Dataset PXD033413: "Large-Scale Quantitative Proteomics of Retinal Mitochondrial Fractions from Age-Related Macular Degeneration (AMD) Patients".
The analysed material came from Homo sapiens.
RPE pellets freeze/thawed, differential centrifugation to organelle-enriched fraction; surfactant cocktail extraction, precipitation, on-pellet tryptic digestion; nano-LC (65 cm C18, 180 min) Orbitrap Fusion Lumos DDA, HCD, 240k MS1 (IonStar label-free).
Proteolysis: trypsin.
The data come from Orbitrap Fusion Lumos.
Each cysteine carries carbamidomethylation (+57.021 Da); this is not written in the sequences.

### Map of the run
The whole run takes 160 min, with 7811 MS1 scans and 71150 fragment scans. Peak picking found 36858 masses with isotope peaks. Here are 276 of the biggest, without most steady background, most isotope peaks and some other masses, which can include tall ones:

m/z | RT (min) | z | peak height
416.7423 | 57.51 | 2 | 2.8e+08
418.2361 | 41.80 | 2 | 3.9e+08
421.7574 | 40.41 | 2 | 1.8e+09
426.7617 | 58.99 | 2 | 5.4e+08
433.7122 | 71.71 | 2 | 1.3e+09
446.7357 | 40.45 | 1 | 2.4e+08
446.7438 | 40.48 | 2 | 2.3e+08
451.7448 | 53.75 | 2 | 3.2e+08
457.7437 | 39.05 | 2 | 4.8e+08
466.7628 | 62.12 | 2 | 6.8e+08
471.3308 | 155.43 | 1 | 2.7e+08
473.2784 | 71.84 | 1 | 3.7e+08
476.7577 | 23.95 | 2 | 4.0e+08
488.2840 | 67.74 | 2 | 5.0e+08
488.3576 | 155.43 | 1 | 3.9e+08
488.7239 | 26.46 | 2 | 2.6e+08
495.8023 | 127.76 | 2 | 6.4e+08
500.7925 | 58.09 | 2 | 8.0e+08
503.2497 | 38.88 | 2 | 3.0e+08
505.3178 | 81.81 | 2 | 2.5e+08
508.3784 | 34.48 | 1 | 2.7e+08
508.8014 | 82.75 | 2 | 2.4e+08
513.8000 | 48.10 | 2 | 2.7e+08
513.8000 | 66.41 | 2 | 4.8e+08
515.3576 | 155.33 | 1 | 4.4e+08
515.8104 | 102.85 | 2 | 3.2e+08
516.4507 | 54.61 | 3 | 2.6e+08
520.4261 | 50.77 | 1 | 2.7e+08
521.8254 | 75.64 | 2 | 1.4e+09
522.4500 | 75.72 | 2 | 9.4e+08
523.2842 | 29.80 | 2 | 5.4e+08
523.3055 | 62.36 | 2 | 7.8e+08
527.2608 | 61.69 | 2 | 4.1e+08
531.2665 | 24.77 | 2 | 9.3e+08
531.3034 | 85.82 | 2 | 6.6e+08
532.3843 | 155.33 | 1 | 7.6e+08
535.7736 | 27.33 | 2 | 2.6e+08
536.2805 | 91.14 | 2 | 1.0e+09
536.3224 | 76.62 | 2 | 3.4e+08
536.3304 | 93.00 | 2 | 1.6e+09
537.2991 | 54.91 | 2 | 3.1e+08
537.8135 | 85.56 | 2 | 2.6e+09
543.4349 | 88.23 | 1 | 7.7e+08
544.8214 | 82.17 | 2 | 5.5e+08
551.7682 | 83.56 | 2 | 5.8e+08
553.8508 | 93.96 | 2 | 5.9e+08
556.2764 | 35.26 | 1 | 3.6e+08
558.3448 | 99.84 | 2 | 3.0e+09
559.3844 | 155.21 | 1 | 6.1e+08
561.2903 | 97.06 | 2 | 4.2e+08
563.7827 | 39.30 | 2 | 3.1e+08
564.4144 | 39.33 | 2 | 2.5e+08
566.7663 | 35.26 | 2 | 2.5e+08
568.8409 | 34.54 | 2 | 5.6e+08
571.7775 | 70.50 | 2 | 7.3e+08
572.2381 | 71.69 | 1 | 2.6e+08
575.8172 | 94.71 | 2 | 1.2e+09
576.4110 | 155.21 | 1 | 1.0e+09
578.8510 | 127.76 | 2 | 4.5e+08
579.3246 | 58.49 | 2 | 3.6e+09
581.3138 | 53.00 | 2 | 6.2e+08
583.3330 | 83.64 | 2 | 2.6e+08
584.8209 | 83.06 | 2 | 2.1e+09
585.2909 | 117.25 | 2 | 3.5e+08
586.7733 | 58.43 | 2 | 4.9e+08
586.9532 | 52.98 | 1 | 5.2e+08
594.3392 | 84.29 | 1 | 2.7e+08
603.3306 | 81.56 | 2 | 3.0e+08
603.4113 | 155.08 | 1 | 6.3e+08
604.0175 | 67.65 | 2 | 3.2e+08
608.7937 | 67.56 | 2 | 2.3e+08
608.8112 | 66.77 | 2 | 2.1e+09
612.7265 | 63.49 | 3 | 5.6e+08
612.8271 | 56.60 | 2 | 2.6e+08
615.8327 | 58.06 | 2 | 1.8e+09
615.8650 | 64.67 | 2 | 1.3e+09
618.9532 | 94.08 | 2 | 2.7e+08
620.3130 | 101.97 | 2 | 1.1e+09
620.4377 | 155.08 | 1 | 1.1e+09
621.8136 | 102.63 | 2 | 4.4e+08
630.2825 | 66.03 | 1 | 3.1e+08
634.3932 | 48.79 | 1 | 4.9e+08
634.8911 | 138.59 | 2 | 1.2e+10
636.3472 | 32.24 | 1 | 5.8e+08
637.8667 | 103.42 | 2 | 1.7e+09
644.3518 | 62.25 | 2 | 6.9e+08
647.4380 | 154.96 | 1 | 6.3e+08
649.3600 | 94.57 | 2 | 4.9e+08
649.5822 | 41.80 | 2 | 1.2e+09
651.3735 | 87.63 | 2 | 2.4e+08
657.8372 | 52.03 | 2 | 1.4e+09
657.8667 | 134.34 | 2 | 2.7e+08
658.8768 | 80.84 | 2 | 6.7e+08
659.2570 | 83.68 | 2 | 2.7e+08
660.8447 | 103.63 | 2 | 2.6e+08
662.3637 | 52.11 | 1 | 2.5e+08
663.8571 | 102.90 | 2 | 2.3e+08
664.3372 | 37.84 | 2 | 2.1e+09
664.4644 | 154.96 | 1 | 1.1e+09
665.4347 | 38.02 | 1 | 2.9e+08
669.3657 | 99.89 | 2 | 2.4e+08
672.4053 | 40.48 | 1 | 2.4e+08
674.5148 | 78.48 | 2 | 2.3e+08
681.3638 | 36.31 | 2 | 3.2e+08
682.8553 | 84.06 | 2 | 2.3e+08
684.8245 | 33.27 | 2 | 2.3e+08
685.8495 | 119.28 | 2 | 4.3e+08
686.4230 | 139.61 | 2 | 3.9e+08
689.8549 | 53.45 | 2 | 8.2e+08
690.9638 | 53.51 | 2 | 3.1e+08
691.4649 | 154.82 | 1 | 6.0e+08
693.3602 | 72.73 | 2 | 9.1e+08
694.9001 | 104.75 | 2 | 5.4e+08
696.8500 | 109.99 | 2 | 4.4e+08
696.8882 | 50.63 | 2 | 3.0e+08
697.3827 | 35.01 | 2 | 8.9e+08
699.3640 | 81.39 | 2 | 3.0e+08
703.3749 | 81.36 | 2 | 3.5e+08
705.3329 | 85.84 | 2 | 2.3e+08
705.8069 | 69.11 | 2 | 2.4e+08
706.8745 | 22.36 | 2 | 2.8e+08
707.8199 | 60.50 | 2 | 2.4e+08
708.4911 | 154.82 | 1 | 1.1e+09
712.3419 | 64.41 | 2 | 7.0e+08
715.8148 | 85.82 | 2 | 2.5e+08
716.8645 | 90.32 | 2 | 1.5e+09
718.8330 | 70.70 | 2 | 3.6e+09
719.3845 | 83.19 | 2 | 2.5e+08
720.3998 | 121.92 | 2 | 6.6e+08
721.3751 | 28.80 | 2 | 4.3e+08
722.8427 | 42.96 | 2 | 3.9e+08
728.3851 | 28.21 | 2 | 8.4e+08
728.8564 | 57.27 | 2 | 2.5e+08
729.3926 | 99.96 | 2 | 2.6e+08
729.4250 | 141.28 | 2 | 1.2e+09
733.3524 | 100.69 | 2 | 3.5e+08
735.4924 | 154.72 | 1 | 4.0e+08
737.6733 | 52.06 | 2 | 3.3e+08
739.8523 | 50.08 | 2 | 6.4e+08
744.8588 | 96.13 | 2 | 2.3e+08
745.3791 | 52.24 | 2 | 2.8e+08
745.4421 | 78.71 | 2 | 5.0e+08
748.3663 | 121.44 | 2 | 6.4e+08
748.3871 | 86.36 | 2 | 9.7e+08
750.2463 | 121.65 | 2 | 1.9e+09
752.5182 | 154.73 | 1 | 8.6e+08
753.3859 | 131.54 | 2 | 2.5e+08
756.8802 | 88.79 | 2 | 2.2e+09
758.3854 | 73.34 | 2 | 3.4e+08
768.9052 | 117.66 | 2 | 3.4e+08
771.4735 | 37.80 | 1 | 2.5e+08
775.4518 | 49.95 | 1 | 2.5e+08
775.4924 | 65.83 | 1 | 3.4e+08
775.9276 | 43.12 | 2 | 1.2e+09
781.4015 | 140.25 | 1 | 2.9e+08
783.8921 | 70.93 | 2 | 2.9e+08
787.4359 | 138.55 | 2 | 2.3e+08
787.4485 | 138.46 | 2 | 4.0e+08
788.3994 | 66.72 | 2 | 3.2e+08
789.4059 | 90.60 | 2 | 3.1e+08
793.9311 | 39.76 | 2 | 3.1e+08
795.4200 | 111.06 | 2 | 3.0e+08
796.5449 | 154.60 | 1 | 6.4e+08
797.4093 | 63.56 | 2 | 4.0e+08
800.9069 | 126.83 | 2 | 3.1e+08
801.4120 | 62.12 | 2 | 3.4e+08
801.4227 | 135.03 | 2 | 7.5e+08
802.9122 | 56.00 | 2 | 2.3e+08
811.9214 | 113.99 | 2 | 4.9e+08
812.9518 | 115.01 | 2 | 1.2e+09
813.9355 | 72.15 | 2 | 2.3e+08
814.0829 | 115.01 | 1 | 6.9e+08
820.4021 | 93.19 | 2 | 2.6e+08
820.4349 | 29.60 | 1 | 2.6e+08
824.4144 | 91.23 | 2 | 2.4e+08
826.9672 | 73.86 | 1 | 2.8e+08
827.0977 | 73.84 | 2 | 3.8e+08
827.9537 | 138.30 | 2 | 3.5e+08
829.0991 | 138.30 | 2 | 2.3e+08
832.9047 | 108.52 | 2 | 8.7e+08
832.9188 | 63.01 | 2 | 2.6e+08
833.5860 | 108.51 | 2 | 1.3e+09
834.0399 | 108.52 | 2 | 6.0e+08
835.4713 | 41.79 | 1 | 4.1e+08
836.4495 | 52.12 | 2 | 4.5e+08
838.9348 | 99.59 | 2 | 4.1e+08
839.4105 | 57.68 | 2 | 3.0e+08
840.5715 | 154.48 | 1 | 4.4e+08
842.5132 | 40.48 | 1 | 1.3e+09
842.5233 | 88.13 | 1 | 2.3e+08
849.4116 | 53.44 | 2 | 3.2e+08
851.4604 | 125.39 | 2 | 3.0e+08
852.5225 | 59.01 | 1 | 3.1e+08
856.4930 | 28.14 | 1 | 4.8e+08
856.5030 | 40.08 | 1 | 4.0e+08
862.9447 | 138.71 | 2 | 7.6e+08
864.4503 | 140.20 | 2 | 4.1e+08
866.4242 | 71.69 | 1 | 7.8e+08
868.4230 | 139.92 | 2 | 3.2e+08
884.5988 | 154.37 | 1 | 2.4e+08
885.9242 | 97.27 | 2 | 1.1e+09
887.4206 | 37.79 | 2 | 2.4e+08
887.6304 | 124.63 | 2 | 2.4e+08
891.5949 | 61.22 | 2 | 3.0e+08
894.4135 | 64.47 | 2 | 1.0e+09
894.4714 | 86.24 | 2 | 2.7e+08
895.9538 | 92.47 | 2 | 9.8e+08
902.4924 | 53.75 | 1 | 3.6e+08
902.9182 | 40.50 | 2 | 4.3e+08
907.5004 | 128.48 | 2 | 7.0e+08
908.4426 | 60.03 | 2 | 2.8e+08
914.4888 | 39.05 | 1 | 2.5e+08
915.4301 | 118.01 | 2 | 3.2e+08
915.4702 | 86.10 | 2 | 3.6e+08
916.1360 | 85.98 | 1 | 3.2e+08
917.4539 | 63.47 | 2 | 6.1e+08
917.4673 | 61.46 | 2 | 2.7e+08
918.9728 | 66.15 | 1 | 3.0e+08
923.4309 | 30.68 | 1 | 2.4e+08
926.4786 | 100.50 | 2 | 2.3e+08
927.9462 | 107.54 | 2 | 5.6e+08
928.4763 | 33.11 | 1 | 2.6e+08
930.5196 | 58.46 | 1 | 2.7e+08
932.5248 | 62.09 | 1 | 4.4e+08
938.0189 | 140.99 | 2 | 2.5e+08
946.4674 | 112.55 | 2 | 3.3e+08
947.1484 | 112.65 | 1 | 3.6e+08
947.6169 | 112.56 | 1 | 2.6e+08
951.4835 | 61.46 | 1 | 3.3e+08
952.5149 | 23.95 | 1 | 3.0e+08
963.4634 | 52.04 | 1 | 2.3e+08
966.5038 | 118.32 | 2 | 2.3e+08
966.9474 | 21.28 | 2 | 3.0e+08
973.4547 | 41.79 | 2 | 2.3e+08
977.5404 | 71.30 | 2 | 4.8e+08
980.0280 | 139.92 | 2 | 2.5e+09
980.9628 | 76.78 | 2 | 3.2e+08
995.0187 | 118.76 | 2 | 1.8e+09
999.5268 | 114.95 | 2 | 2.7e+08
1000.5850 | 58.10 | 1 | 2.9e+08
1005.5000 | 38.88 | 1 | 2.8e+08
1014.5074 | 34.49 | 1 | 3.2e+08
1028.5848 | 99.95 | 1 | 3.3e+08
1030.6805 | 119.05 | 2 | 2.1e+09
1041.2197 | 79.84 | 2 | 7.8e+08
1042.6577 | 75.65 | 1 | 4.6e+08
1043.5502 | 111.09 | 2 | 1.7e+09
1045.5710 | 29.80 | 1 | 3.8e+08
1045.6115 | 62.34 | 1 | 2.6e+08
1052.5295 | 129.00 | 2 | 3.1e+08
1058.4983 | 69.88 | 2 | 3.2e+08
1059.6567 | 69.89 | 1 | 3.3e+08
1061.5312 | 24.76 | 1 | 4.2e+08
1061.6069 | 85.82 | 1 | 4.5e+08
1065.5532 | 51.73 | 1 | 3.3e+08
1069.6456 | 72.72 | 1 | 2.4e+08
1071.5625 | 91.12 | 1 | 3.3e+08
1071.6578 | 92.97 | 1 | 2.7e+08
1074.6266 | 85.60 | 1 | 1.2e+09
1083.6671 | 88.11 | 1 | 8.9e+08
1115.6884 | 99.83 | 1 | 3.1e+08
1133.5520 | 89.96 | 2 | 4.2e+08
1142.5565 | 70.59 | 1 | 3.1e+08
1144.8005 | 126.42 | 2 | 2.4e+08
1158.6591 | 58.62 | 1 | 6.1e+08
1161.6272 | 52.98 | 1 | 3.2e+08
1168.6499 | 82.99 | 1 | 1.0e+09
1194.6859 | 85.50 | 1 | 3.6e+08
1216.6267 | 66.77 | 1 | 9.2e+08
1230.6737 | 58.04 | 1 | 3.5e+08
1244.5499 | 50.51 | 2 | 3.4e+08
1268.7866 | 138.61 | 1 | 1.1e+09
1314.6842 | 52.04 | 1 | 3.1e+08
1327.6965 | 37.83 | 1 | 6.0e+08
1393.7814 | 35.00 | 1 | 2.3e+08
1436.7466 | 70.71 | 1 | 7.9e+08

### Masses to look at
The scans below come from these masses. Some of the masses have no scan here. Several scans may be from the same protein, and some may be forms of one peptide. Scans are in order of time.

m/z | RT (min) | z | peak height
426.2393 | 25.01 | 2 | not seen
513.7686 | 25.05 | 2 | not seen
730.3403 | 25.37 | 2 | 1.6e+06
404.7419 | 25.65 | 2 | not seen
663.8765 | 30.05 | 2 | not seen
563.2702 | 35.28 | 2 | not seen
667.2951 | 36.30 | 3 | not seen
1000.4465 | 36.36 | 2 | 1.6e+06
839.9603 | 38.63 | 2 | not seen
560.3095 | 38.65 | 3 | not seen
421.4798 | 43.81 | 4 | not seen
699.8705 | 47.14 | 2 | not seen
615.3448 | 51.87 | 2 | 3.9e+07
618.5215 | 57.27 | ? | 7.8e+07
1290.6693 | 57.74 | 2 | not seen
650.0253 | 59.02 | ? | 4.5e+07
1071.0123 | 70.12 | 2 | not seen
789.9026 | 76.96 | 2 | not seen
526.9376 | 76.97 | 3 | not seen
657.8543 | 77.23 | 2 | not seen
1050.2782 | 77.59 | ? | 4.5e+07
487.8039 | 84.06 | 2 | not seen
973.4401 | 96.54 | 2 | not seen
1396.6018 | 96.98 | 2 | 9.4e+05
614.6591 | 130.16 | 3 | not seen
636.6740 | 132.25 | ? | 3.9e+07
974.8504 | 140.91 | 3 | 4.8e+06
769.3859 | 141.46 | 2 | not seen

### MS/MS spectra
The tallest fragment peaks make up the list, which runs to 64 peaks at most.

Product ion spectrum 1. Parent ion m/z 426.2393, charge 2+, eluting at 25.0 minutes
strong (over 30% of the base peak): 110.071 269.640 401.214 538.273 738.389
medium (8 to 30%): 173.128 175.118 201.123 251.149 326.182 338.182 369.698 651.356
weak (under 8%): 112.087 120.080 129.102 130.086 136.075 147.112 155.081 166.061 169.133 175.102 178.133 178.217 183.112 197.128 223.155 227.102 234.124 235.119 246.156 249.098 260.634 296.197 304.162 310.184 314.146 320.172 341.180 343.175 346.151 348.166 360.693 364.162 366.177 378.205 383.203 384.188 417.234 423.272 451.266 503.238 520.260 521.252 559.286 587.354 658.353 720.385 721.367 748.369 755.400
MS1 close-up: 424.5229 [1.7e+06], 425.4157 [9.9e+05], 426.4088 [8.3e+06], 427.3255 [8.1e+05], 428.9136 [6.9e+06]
ID: ISIHPER
Conf.: 99%
Could also be: nothing close
From: Integrin beta-8 (ITGB8, P26012)
Fragment matches: Imm-H at 110.071, Imm-R-NH3 at 112.087, a_2 at 173.128, y_1 at 175.118, b_2-H2O at 183.112, b_2 at 201.123, int. IH-CO at 223.155, int. PE at 227.102, int. HP at 235.119, int. IH at 251.149, y_4-H2O++ at 260.634, y_4++ at 269.640, b_3-H2O at 296.197, y_2 at 304.162, int. SIH-H2O at 320.172, y_5++ at 326.182, int. SIH at 338.182, int. HPE-H2O at 346.151, y_6-H2O++ at 360.693, int. HPE at 364.162, y_6++ at 369.698, y_3-H2O at 383.203, y_3-NH3 at 384.188, y_3 at 401.214, precursor-H2O++ at 417.234, a_4 at 423.272, b_4 at 451.266, y_4-H2O at 520.260, y_4-NH3 at 521.252, y_4 at 538.273, y_5 at 651.356, y_6-H2O at 720.385, y_6-NH3 at 721.367, y_6 at 738.389

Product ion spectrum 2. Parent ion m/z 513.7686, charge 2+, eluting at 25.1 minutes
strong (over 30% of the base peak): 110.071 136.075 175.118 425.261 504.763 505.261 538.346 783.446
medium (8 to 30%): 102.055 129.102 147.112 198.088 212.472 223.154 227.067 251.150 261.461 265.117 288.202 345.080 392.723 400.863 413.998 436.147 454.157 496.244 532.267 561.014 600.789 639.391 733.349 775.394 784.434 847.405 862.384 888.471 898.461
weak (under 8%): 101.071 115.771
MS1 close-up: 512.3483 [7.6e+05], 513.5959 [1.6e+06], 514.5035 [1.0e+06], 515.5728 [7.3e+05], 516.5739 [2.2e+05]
ID: QDGSTIHIR
Conf.: 99%
Could also be: nothing close
From: Large ribosomal subunit protein mL55 (MRPL55, Q7Z7F7)
Fragment matches: a_1 at 101.071, Imm-H at 110.071, y_1 at 175.118, int. IH-CO at 223.154, b_2-NH3 at 227.067, int. IH at 251.150, y_2 at 288.202, y_3 at 425.261, precursor-H2O++ at 504.763, precursor-NH3++ at 505.261, y_4 at 538.346, y_5 at 639.391, y_7 at 783.446, y_8 at 898.461

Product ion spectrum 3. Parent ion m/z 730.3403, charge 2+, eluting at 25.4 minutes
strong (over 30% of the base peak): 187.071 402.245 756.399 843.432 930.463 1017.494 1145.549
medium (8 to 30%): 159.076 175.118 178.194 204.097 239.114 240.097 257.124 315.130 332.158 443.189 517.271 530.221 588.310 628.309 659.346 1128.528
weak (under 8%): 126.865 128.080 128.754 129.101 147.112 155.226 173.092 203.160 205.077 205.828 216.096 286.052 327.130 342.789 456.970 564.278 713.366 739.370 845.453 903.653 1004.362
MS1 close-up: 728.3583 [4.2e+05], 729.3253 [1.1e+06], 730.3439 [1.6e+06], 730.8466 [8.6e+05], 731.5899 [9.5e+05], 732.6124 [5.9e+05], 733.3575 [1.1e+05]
ID: DAQQSSSPAADNLR
Conf.: 99%
Could also be: nothing close
From: Ubiquitin conjugation factor E4 A (UBE4A, Q14139)
Fragment matches: a_2 at 159.076, y_1 at 175.118, b_2 at 187.071, int. QS at 216.096, int. QQ at 257.124, b_3 at 315.130, y_3 at 402.245, b_4 at 443.189, y_4 at 517.271, b_5 at 530.221, y_11-H2O++ at 564.278, y_5 at 588.310, y_12-H2O++ at 628.309, y_6 at 659.346, y_7-NH3 at 739.370, y_7 at 756.399, y_8 at 843.432, y_9 at 930.463, y_10 at 1017.494, y_11-NH3 at 1128.528, y_11 at 1145.549

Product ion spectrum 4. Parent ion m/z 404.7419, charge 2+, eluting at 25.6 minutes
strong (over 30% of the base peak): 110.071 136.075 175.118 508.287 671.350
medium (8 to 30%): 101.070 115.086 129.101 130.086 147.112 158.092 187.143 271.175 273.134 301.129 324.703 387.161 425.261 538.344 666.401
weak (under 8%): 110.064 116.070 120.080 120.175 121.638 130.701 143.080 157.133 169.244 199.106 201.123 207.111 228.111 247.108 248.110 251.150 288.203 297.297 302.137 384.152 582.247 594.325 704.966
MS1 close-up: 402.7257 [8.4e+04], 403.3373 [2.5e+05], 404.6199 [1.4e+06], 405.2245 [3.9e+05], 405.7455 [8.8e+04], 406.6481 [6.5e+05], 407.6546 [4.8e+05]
ID: AAQLHLR
Conf.: 98%
Could also be: nothing close
From: Large ribosomal subunit protein uL13m (MRPL13, Q9BYD1)
Fragment matches: Imm-Q at 101.070, Imm-H at 110.071, a_2 at 115.086, b_2 at 143.080, y_1-NH3 at 158.092, y_1 at 175.118, int. LH at 251.150, y_2-NH3 at 271.175, y_2 at 288.203, y_3 at 425.261, y_4 at 538.344, y_5 at 666.401

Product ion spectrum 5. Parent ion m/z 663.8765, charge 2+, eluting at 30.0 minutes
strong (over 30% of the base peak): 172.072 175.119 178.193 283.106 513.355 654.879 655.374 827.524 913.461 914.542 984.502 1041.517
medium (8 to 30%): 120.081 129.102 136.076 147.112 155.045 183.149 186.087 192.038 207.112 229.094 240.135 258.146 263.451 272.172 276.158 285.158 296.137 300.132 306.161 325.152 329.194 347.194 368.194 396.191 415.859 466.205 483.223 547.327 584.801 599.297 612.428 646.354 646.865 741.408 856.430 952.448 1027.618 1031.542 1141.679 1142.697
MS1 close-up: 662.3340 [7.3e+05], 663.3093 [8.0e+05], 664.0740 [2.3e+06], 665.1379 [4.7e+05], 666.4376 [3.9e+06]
ID: QGNLSSQVPLKR
Conf.: 99%
Could also be: nothing close
From: DNA-dependent protein kinase catalytic subunit (PRKDC, P78527)
Fragment matches: int. GN at 172.072, y_1 at 175.119, b_2 at 186.087, b_3-NH3 at 283.106, int. GNL at 285.158, b_3 at 300.132, b_4-NH3 at 396.191, b_5-NH3 at 483.223, y_4 at 513.355, y_5 at 612.428, precursor-H2O++ at 654.879, precursor-NH3++ at 655.374, y_7 at 827.524, y_8 at 914.542, y_9 at 1027.618, y_10 at 1141.679

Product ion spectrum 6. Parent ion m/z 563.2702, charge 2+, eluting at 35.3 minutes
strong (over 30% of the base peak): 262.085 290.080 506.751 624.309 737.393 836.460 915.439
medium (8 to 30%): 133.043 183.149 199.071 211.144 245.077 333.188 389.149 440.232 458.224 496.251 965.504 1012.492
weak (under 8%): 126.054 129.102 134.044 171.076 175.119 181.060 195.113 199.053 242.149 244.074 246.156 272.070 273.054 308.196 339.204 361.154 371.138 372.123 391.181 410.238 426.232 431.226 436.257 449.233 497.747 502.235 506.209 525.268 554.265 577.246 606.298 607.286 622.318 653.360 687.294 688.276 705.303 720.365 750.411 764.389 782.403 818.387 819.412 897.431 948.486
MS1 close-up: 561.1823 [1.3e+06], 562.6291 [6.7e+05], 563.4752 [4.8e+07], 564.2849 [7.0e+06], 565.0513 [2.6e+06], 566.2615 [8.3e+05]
ID: CEVLQYSAR
Conf.: 99%
Could also be: nothing close
From: NADH dehydrogenase [ubiquinone] 1 alpha subcomplex subunit 10, mitochondrial (NDUFA10, O95299)
Fragment matches: a_1 at 133.043, a_1 isotope at 134.044, y_1 at 175.119, int. LQ at 242.149, y_2 at 246.156, a_2 at 262.085, b_2-H2O at 272.070, b_2 at 290.080, y_3 at 333.188, a_3 at 361.154, b_3-H2O at 371.138, b_3 at 389.149, y_4 at 496.251, b_4 at 502.235, precursor-H2O++ at 554.265, y_5-H2O at 606.298, y_5-NH3 at 607.286, y_5 at 624.309, y_6-NH3 at 720.365, y_6 at 737.393, y_7 at 836.460, y_8-NH3 at 948.486, y_8 at 965.504

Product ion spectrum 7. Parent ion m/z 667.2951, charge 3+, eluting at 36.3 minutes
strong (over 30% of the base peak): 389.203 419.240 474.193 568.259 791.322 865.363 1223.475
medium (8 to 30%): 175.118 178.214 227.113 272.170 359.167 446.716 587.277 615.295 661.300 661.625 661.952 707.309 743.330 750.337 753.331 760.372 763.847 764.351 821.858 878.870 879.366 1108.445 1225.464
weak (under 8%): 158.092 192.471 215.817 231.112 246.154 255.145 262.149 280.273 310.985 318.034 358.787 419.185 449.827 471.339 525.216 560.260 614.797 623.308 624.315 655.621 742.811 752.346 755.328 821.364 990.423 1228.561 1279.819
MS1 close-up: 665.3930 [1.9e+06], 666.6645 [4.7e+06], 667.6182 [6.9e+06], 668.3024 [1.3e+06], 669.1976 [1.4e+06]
ID: SRDDLYDQDDSRDFPR
Conf.: 99%
Could also be: nothing close
From: Lipolysis-stimulated lipoprotein receptor (LSR, Q86X29)
Fragment matches: y_1-NH3 at 158.092, y_1 at 175.118, b_2-NH3 at 227.113, y_2-NH3 at 255.145, y_2 at 272.170, b_3 at 359.167, y_6++ at 389.203, y_3 at 419.240, y_7++ at 446.716, b_4 at 474.193, y_9++ at 568.259, b_5 at 587.277, precursor-NH3+++ at 661.625, y_11++ at 707.309, b_6 at 750.337, y_12-NH3++ at 755.328, y_6-NH3 at 760.372, y_12++ at 763.847, y_12++ isotope at 764.351, b_13++ at 791.322, y_13++ at 821.364, b_7 at 865.363, y_14++ at 878.870, y_14++ isotope at 879.366, y_8-NH3 at 990.423, b_9 at 1108.445, b_10 at 1223.475

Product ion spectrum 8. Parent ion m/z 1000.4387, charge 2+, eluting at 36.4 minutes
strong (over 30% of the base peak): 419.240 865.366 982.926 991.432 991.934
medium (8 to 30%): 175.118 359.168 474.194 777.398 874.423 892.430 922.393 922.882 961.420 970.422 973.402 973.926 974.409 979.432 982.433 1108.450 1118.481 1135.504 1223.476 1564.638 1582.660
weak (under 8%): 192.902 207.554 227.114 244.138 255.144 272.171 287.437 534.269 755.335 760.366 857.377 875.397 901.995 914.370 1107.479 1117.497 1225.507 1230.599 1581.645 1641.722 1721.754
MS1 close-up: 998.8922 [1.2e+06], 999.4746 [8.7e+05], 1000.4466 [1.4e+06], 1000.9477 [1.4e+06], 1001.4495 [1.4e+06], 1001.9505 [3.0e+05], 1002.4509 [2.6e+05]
The same neutral mass as scan 7, in a different charge state and at about the same time. Shared peaks include scan 7's b_3, b_4, b_7, b_9, b_10, y_1, y_2 and y_3.
ID: SRDDLYDQDDSRDFPR
Conf.: 99%
Could also be: nothing close
From: Lipolysis-stimulated lipoprotein receptor (LSR, Q86X29)
Fragment matches: y_1 at 175.118, b_2-NH3 at 227.114, b_2 at 244.138, y_2-NH3 at 255.144, y_2 at 272.171, b_3 at 359.168, y_3 at 419.240, b_4 at 474.194, y_4 at 534.269, y_12-NH3++ at 755.335, y_6-NH3 at 760.366, y_6 at 777.398, b_7 at 865.366, y_7-H2O at 874.423, y_7-NH3 at 875.397, y_7 at 892.430, precursor-H2O++ at 991.432, precursor-NH3++ at 991.934, b_9 at 1108.450, y_9-H2O at 1117.497, y_9-NH3 at 1118.481, y_9 at 1135.504, b_10 at 1223.476, b_13-NH3 at 1564.638, b_13 at 1581.645, b_13 isotope at 1582.660, y_13 at 1641.722

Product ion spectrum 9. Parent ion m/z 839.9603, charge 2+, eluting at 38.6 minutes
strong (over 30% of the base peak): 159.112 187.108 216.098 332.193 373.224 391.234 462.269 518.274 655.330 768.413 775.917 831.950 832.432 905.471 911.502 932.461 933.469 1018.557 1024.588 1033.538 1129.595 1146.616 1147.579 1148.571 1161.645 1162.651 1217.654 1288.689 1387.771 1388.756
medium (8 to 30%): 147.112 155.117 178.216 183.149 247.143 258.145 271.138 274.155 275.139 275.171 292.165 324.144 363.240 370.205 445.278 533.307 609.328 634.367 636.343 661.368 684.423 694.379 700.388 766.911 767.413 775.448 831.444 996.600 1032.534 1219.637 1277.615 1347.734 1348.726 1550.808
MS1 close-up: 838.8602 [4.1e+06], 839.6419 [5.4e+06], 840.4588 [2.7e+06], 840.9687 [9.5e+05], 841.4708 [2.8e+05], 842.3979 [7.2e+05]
ID: KYVAAQLHLHWGQK
Conf.: 99%
Could also be: nothing close
From: Carbonic anhydrase 14 (CA14, Q9ULX7)
Fragment matches: y_1 at 147.112, y_2-NH3 at 258.145, int. AAQ at 271.138, b_2-H2O at 274.155, b_2-NH3 at 275.139, y_2 at 275.171, b_2 at 292.165, int. HW at 324.144, y_3 at 332.193, a_3 at 363.240, int. VAAQ at 370.205, b_3-H2O at 373.224, b_3 at 391.234, b_4 at 462.269, y_4 at 518.274, b_5 at 533.307, y_10++ at 609.328, y_11-NH3++ at 636.343, y_5 at 655.330, b_6 at 661.368, y_12++ at 694.379, b_13++ at 766.911, y_13-NH3++ at 767.413, y_6 at 768.413, y_13++ at 775.917, precursor-NH3++ at 831.444, precursor-NH3++ isotope at 831.950, y_7 at 905.471, b_8 at 911.502, a_9 at 996.600, y_8 at 1018.557, b_9 at 1024.588, y_9-NH3 at 1129.595, y_9 at 1146.616, b_10 at 1161.645, b_10 isotope at 1162.651, y_10 at 1217.654, y_11 at 1288.689, b_11 at 1347.734, y_12 at 1387.771, y_13 at 1550.808

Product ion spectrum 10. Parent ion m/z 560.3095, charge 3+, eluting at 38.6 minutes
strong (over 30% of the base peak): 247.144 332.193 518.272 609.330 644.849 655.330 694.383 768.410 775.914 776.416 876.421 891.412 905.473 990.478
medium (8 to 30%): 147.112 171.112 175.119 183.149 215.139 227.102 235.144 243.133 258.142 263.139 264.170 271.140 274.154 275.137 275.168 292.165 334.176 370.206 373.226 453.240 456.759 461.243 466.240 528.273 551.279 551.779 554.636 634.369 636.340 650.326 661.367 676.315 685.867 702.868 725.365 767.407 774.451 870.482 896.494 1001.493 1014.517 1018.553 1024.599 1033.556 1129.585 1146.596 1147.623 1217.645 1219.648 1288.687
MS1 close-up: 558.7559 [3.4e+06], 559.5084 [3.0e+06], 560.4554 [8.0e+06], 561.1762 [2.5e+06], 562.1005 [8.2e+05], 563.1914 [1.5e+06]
Same neutral mass as scan 9, at another charge and at about the same time. Recurring here: that scan's y_6, y_7, y_8, y_10, y_10++, y_11, y_12++ and y_13++.
ID: KYVAAQLHLHWGQK
Conf.: 99%
Could also be: nothing close
From: Carbonic anhydrase 14 (CA14, Q9ULX7)
Fragment matches: y_1 at 147.112, int. VA at 171.112, int. YV-CO at 235.144, y_2-NH3 at 258.142, int. YV at 263.139, a_2 at 264.170, int. AAQ at 271.140, b_2-H2O at 274.154, b_2-NH3 at 275.137, y_2 at 275.168, b_2 at 292.165, y_3 at 332.193, int. YVA at 334.176, int. VAAQ at 370.206, b_3-H2O at 373.226, y_7++ at 453.240, y_4 at 518.272, precursor-NH3+++ at 554.636, y_10++ at 609.330, y_11-NH3++ at 636.340, y_11++ at 644.849, y_5 at 655.330, b_6 at 661.367, y_12-NH3++ at 685.867, y_12++ at 694.383, y_13-NH3++ at 767.407, y_6 at 768.410, b_7 at 774.451, y_13++ at 775.914, y_13++ isotope at 776.416, y_7 at 905.473, y_8 at 1018.553, b_9 at 1024.599, y_9-NH3 at 1129.585, y_10 at 1217.645, y_11 at 1288.687

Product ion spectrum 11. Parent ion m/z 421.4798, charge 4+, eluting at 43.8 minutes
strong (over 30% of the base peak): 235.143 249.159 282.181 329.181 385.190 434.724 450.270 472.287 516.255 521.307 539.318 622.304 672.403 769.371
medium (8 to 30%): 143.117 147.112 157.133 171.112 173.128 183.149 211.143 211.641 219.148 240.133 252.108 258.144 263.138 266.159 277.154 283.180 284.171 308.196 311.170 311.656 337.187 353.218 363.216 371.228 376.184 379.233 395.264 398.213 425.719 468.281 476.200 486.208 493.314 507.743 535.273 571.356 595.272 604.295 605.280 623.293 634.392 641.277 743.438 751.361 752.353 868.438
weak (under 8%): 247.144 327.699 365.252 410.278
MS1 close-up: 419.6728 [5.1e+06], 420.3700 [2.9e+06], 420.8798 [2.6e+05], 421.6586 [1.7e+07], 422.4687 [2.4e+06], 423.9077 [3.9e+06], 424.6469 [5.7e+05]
ID: EKPLALYVFSHNHK
Conf.: 99%
Could also be: nothing close
From: Aldehyde dehydrogenase family 3 member A2 (ALDH3A2, P51648)
Fragment matches: y_1 at 147.112, int. PL-CO at 183.149, int. PL at 211.143, int. VF-CO at 219.148, int. YV-CO at 235.143, b_2-H2O at 240.133, int. VF at 247.144, int. LY-CO at 249.159, int. HN at 252.108, b_2 at 258.144, int. YV at 263.138, y_2-H2O at 266.159, int. LY at 277.154, int. PLA at 282.181, y_2 at 284.171, y_5++ at 311.656, b_3-H2O at 337.187, y_6-H2O++ at 376.184, y_6++ at 385.190, int. PLAL at 395.264, y_3 at 398.213, int. KPLA at 410.278, y_7-H2O++ at 425.719, y_7++ at 434.724, b_4-H2O at 450.270, b_4 at 468.281, int. SHNH at 476.200, int. FSHN at 486.208, y_8-NH3++ at 507.743, y_8++ at 516.255, b_5-H2O at 521.307, y_4 at 535.273, b_5 at 539.318, y_5-H2O at 604.295, y_5-NH3 at 605.280, y_5 at 622.304, b_6-H2O at 634.392, y_6-H2O at 751.361, y_6-NH3 at 752.353, y_6 at 769.371, y_7 at 868.438

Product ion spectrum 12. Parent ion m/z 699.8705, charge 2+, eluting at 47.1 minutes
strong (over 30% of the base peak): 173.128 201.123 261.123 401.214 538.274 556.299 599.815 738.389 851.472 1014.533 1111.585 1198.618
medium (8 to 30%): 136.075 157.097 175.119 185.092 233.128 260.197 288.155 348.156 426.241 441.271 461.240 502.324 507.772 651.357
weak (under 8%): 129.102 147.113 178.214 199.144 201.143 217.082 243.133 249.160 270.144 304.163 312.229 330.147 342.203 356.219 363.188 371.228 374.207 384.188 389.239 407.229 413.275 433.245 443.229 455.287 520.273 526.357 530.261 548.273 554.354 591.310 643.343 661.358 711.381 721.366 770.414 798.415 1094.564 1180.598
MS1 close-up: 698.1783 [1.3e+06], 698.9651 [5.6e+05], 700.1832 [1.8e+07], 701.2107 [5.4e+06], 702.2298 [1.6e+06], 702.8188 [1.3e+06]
Compared with scan 1, this peptide measures about 547.26 Da heavier. Recurring here: that scan's y_1, y_2, y_3, y_4, y_5 and y_6. Shifted by that mass, divided by the ion's charge: that scan's y_5++ to 599.815 (y_10++ here).
ID: TVSPYISIHPER
Conf.: 99%
Could also be: nothing close
From: Integrin beta-8 (ITGB8, P26012)
Fragment matches: Imm-Y at 136.075, int. SP-CO at 157.097, a_2 at 173.128, y_1 at 175.119, int. SP at 185.092, b_2 at 201.123, int. PY-CO at 233.128, int. PY at 261.123, b_3-H2O at 270.144, b_3 at 288.155, y_2 at 304.163, int. SPY-H2O at 330.147, int. SPY at 348.156, int. PYI at 374.207, y_3-NH3 at 384.188, y_3 at 401.214, y_7++ at 426.241, int. SPYI at 461.240, y_8++ at 507.772, b_5-H2O at 530.261, y_4 at 538.274, b_5 at 548.273, y_9++ at 556.299, y_10++ at 599.815, b_6-H2O at 643.343, y_5 at 651.357, b_6 at 661.358, int. PYISIH at 711.381, y_6-NH3 at 721.366, y_6 at 738.389, y_7 at 851.472, y_8 at 1014.533, y_9-NH3 at 1094.564, y_9 at 1111.585, y_10-H2O at 1180.598, y_10 at 1198.618

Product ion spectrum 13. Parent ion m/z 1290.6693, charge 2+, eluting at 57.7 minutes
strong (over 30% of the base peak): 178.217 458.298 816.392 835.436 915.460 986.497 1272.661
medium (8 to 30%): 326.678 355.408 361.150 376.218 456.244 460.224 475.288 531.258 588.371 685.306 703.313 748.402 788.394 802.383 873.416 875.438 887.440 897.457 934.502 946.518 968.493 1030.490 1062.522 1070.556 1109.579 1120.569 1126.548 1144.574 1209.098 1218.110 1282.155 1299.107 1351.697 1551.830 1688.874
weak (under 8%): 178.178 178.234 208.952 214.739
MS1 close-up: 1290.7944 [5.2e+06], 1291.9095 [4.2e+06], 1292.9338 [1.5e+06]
ID: no reliable match

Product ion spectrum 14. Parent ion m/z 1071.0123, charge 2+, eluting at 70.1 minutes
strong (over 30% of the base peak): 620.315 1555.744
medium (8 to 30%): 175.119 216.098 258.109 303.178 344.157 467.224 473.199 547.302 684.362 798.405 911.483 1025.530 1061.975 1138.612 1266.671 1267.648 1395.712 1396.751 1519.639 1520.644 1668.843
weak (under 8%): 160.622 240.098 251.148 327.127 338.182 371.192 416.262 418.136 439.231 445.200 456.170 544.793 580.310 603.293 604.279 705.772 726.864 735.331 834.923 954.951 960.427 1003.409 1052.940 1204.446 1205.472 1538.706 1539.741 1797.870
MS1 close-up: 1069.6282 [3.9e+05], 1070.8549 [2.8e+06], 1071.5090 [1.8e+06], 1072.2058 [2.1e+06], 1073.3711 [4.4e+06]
ID: SQQEICEQLNINHMIQR
Conf.: 99%
Could also be: nothing close
From: Ubiquitin conjugation factor E4 A (UBE4A, Q14139)
Fragment matches: y_1 at 175.119, b_2 at 216.098, int. QE-H2O at 240.098, int. QE at 258.109, y_2 at 303.178, b_3-NH3 at 327.127, b_3 at 344.157, int. QEI at 371.192, y_3 at 416.262, int. CEQ at 418.136, b_4-NH3 at 456.170, b_4 at 473.199, y_4 at 547.302, y_5 at 684.362, y_6 at 798.405, y_13++ at 834.923, y_7 at 911.483, y_15-NH3++ at 954.951, b_8 at 1003.409, y_8 at 1025.530, y_9 at 1138.612, y_10 at 1266.671, y_11 at 1395.712, y_12-NH3 at 1538.706, y_12 at 1555.744, y_13 at 1668.843, y_14 at 1797.870

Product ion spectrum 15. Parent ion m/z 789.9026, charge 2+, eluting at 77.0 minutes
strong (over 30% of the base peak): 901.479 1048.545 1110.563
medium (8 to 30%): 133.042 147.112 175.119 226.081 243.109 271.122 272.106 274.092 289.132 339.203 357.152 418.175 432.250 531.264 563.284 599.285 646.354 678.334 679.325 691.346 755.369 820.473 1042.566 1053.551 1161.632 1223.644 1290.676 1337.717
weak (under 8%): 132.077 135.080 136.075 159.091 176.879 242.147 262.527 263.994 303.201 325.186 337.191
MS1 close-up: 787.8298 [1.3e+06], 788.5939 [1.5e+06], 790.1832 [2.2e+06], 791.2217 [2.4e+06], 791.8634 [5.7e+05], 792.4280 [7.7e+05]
ID: CKELFPIQMEGVK
Conf.: 99%
Could also be: nothing close
From: Mitochondrial import receptor subunit TOM40 homolog (TOMM40, O96008)
Fragment matches: a_1 at 133.042, y_1 at 147.112, b_2-H2O at 271.122, b_2-NH3 at 272.106, b_2 at 289.132, y_3 at 303.201, int. PIQ at 339.203, b_3 at 418.175, y_4 at 432.250, b_4 at 531.264, y_5 at 563.284, int. PIQME at 599.285, b_5 at 678.334, y_6 at 691.346, y_8 at 901.479, y_9 at 1048.545, y_10 at 1161.632, y_11 at 1290.676

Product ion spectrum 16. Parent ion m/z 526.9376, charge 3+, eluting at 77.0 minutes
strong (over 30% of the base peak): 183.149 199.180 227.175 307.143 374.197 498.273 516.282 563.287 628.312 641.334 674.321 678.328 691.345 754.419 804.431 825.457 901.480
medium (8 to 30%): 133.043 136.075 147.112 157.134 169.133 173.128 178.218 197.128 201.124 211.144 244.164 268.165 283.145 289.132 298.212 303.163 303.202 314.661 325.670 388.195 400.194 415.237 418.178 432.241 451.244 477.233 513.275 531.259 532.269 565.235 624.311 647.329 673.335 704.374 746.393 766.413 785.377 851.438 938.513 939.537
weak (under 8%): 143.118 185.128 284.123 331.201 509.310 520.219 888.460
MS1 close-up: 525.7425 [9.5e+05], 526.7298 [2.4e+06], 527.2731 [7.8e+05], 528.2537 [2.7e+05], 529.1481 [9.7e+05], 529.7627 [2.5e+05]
The same neutral mass as scan 15, in a different charge state and at about the same time. Shared peaks include scan 15's b_4, b_5, y_1, y_3, y_4, y_5, y_6 and y_8.
ID: CKELFPIQMEGVK
Conf.: 99%
Could also be: nothing close
From: Mitochondrial import receptor subunit TOM40 homolog (TOMM40, O96008)
Fragment matches: a_1 at 133.043, y_1 at 147.112, b_2 at 289.132, y_3 at 303.202, b_6++ at 388.195, b_3 at 418.178, y_4 at 432.241, y_8++ at 451.244, b_4 at 531.259, y_5 at 563.287, y_6-H2O at 673.335, y_6-NH3 at 674.321, b_5 at 678.328, y_6 at 691.345, y_7 at 804.431, b_7 at 888.460, y_8 at 901.480

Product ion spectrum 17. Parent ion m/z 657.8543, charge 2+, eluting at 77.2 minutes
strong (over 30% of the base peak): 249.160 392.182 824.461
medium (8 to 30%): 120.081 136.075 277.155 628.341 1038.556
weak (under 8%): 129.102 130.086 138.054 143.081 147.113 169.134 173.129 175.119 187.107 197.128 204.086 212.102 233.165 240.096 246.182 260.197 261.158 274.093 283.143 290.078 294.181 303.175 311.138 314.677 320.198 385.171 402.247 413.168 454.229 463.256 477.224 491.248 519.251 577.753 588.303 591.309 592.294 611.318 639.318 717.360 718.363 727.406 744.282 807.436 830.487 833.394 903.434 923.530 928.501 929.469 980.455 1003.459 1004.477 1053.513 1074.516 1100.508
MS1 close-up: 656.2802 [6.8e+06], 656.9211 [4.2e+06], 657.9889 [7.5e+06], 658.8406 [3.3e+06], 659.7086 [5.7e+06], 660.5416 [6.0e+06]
ID: YIDVPVPEVQR
Conf.: 99%
Could also be: nothing close
From: NADH dehydrogenase [ubiquinone] 1 alpha subcomplex subunit 10, mitochondrial (NDUFA10, O95299)
Fragment matches: Imm-Y at 136.075, int. VP-CO at 169.134, y_1 at 175.119, int. VP at 197.128, a_2 at 249.160, b_2 at 277.155, int. PVP at 294.181, y_2 at 303.175, y_5++ at 314.677, b_3 at 392.182, y_3 at 402.247, int. PEVQ at 454.229, a_4 at 463.256, b_4 at 491.248, b_5 at 588.303, y_5-NH3 at 611.318, y_5 at 628.341, y_6 at 727.406, y_7-NH3 at 807.436, y_7 at 824.461, y_8 at 923.530, y_9 at 1038.556

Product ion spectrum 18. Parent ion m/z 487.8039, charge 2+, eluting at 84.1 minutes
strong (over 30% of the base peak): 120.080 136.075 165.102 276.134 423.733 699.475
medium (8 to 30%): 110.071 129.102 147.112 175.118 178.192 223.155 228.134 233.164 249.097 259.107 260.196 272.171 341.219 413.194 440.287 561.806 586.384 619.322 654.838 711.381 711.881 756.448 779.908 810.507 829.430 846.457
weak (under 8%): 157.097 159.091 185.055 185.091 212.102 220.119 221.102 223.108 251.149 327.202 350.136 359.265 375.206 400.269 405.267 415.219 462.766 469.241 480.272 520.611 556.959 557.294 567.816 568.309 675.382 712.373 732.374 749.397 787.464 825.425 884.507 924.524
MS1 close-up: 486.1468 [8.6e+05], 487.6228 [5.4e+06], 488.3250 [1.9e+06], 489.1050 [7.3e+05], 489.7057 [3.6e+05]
ID: FQIVQVLK
Conf.: 99%
Could also be: nothing close
From: Lon protease homolog 2, peroxisomal (LONP2, Q86WA8)
Fragment matches: Imm-F at 120.080, y_1-H2O at 129.102, y_1 at 147.112, b_2-NH3 at 259.107, y_2 at 260.196, b_2 at 276.134, int. VQV at 327.202, int. QIV at 341.219, y_3 at 359.265, int. IVQV at 440.287, y_6 at 699.475, y_7-NH3 at 810.507

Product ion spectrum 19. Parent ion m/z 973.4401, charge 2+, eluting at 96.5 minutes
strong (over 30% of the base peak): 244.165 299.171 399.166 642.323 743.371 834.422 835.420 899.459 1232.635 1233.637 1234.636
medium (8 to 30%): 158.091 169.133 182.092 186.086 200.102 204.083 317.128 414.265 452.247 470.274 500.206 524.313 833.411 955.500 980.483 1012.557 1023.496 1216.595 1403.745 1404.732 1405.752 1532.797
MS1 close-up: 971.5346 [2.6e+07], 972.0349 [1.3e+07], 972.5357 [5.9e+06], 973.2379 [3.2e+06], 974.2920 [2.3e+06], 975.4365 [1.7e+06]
ID: NAMNQDMEIGVTPWDPK
Conf.: 90%
Could also be: nothing close
From: G protein-activated inward rectifier potassium channel 4 (KCNJ5, P48544)
Fragment matches: a_2 at 158.091, b_2 at 186.086, y_2 at 244.165, b_3 at 317.128, int. PWD at 399.166, y_5 at 642.323, y_6 at 743.371, y_8 at 899.459

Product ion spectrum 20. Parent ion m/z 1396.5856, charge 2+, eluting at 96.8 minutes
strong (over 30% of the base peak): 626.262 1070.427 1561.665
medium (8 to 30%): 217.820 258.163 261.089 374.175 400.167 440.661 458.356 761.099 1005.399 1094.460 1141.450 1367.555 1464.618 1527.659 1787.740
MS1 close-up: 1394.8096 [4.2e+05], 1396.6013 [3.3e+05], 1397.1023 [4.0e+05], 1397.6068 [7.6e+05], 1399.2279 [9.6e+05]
ID: MELMTPAACPEPPPEAPTEDDHDEL
Conf.: 90%
Could also be: nothing close
From: Glucosidase 2 subunit beta (PRKCSH, P14314)
Fragment matches: b_2 at 261.089, b_3 at 374.175, int. PAAC at 400.167, int. PAACPE at 626.262, y_9 at 1070.427, y_10 at 1141.450, y_12 at 1367.555, y_13 at 1464.618, y_14 at 1561.665, y_16 at 1787.740

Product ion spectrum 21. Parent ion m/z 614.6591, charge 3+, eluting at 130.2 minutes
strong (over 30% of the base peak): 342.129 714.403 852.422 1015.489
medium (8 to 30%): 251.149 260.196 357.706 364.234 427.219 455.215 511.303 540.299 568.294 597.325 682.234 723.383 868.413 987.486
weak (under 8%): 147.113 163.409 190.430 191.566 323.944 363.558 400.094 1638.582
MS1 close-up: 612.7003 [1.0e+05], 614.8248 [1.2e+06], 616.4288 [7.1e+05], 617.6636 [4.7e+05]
ID: LHLFPDEYIPEDILK
Conf.: 99%
Could also be: nothing close
From: Large ribosomal subunit protein uL13m (MRPL13, Q9BYD1)
Fragment matches: y_1 at 147.113, b_2 at 251.149, y_2 at 260.196, int. PDE at 342.129, y_6++ at 357.706, b_3 at 364.234, int. IPED at 455.215, b_4 at 511.303, int. PEDIL at 568.294, y_6 at 714.403, b_6 at 723.383, b_7 at 852.422, b_8 at 1015.489

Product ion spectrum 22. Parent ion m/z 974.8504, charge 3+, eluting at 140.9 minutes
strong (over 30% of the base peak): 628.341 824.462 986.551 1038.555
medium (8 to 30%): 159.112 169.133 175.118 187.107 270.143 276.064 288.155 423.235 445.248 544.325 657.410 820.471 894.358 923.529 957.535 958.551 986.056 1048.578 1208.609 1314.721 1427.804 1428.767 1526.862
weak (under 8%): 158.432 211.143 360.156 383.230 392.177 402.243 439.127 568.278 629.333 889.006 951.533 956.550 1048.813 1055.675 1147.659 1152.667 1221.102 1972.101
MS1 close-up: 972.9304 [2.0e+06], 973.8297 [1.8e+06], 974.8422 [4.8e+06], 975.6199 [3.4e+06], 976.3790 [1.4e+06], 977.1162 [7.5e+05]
Relative to scan 17, this peptide measures about 1607.84 Da heavier. The peaks in common include that scan's y_1, y_3, y_5, y_7, y_8 and y_9.
ID: SVTICDYLPPHLVIYIDVPVPEVQR
Conf.: 99%
Could also be: nothing close
From: NADH dehydrogenase [ubiquinone] 1 alpha subcomplex subunit 10, mitochondrial (NDUFA10, O95299)
Fragment matches: a_2 at 159.112, y_1 at 175.118, b_2 at 187.107, int. LP at 211.143, b_3-H2O at 270.143, int. CD at 276.064, b_3 at 288.155, b_4-H2O at 383.230, y_3 at 402.243, int. CDY at 439.127, int. PPHLV at 544.325, y_5 at 628.341, int. PPHLVI at 657.410, y_14++ at 820.471, y_7 at 824.462, y_15++ at 889.006, y_8 at 923.529, y_17++ at 986.056, y_17++ isotope at 986.551, y_9 at 1038.555, y_11 at 1314.721, y_12 at 1427.804, y_13 at 1526.862

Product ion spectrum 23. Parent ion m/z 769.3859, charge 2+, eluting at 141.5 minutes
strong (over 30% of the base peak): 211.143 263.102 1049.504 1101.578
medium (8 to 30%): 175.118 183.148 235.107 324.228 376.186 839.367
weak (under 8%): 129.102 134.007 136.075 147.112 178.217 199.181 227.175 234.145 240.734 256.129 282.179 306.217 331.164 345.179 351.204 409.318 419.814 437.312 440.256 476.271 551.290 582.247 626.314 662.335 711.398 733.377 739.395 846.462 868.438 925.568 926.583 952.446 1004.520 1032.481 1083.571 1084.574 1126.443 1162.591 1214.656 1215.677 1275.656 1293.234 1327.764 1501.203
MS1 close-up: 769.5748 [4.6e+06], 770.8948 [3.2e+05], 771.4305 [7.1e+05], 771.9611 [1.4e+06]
ID: DFLIPIAWYEDR
Conf.: 99%
Could also be: nothing close
From: Homogentisate 1,2-dioxygenase (HGD, Q93099)
Fragment matches: Imm-Y at 136.075, y_1 at 175.118, int. IP-CO at 183.148, int. LI-CO at 199.181, int. IP at 211.143, int. LI at 227.175, a_2 at 235.107, b_2 at 263.102, int. PIA at 282.179, int. LIP at 324.228, b_3 at 376.186, int. LIPI at 437.312, y_4 at 582.247, y_6 at 839.367, y_7 at 952.446, y_8-NH3 at 1032.481, y_8 at 1049.504, b_9-H2O at 1101.578, y_9 at 1162.591

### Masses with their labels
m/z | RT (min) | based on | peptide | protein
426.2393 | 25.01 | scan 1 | ISIHPER | ITGB8
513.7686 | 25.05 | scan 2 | QDGSTIHIR | MRPL55
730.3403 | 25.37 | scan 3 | DAQQSSSPAADNLR | UBE4A
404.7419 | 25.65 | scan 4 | AAQLHLR | MRPL13
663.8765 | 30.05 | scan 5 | QGNLSSQVPLKR | PRKDC
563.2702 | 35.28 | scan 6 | CEVLQYSAR | NDUFA10
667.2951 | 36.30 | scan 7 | SRDDLYDQDDSRDFPR | LSR
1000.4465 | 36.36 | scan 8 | SRDDLYDQDDSRDFPR | LSR
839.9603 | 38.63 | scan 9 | KYVAAQLHLHWGQK | CA14
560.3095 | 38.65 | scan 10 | KYVAAQLHLHWGQK | CA14
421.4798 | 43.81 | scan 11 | EKPLALYVFSHNHK | ALDH3A2
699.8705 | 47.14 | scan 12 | TVSPYISIHPER | ITGB8
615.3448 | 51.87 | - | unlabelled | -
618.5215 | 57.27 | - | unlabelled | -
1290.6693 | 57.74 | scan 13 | unlabelled | -
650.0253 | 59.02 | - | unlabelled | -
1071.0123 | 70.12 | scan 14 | SQQEICEQLNINHMIQR | UBE4A
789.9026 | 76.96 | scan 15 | CKELFPIQMEGVK | TOMM40
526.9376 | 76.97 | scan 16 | CKELFPIQMEGVK | TOMM40
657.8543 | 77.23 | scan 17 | YIDVPVPEVQR | NDUFA10
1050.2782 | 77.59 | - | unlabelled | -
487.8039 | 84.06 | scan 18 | FQIVQVLK | LONP2
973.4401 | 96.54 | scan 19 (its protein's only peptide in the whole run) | NAMNQDMEIGVTPWDPK | KCNJ5 (rests on one peptide)
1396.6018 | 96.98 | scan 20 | MELMTPAACPEPPPEAPTEDDHDEL | PRKCSH
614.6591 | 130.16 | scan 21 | LHLFPDEYIPEDILK | MRPL13
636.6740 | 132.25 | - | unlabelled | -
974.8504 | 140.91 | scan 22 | SVTICDYLPPHLVIYIDVPVPEVQR | NDUFA10
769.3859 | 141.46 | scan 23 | DFLIPIAWYEDR | HGD

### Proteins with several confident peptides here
- Scans 1 and 12: 2 peptides of Integrin beta-8 (ITGB8, P26012). These scans cover residues 195-206 of its 769 residues.
- Scans 3 and 14: 2 peptides of Ubiquitin conjugation factor E4 A (UBE4A, Q14139). These scans cover residues 74-90 and 545-558 of its 1066 residues.
- Scans 4 and 21: 2 peptides of Large ribosomal subunit protein uL13m (MRPL13, Q9BYD1). These scans cover residues 92-98 and 125-139 of its 178 residues.
- Scans 6, 17 and 22: 3 peptides of NADH dehydrogenase [ubiquinone] 1 alpha subcomplex subunit 10, mitochondrial (NDUFA10, O95299). These scans cover residues 192-216 and 253-261 of its 355 residues.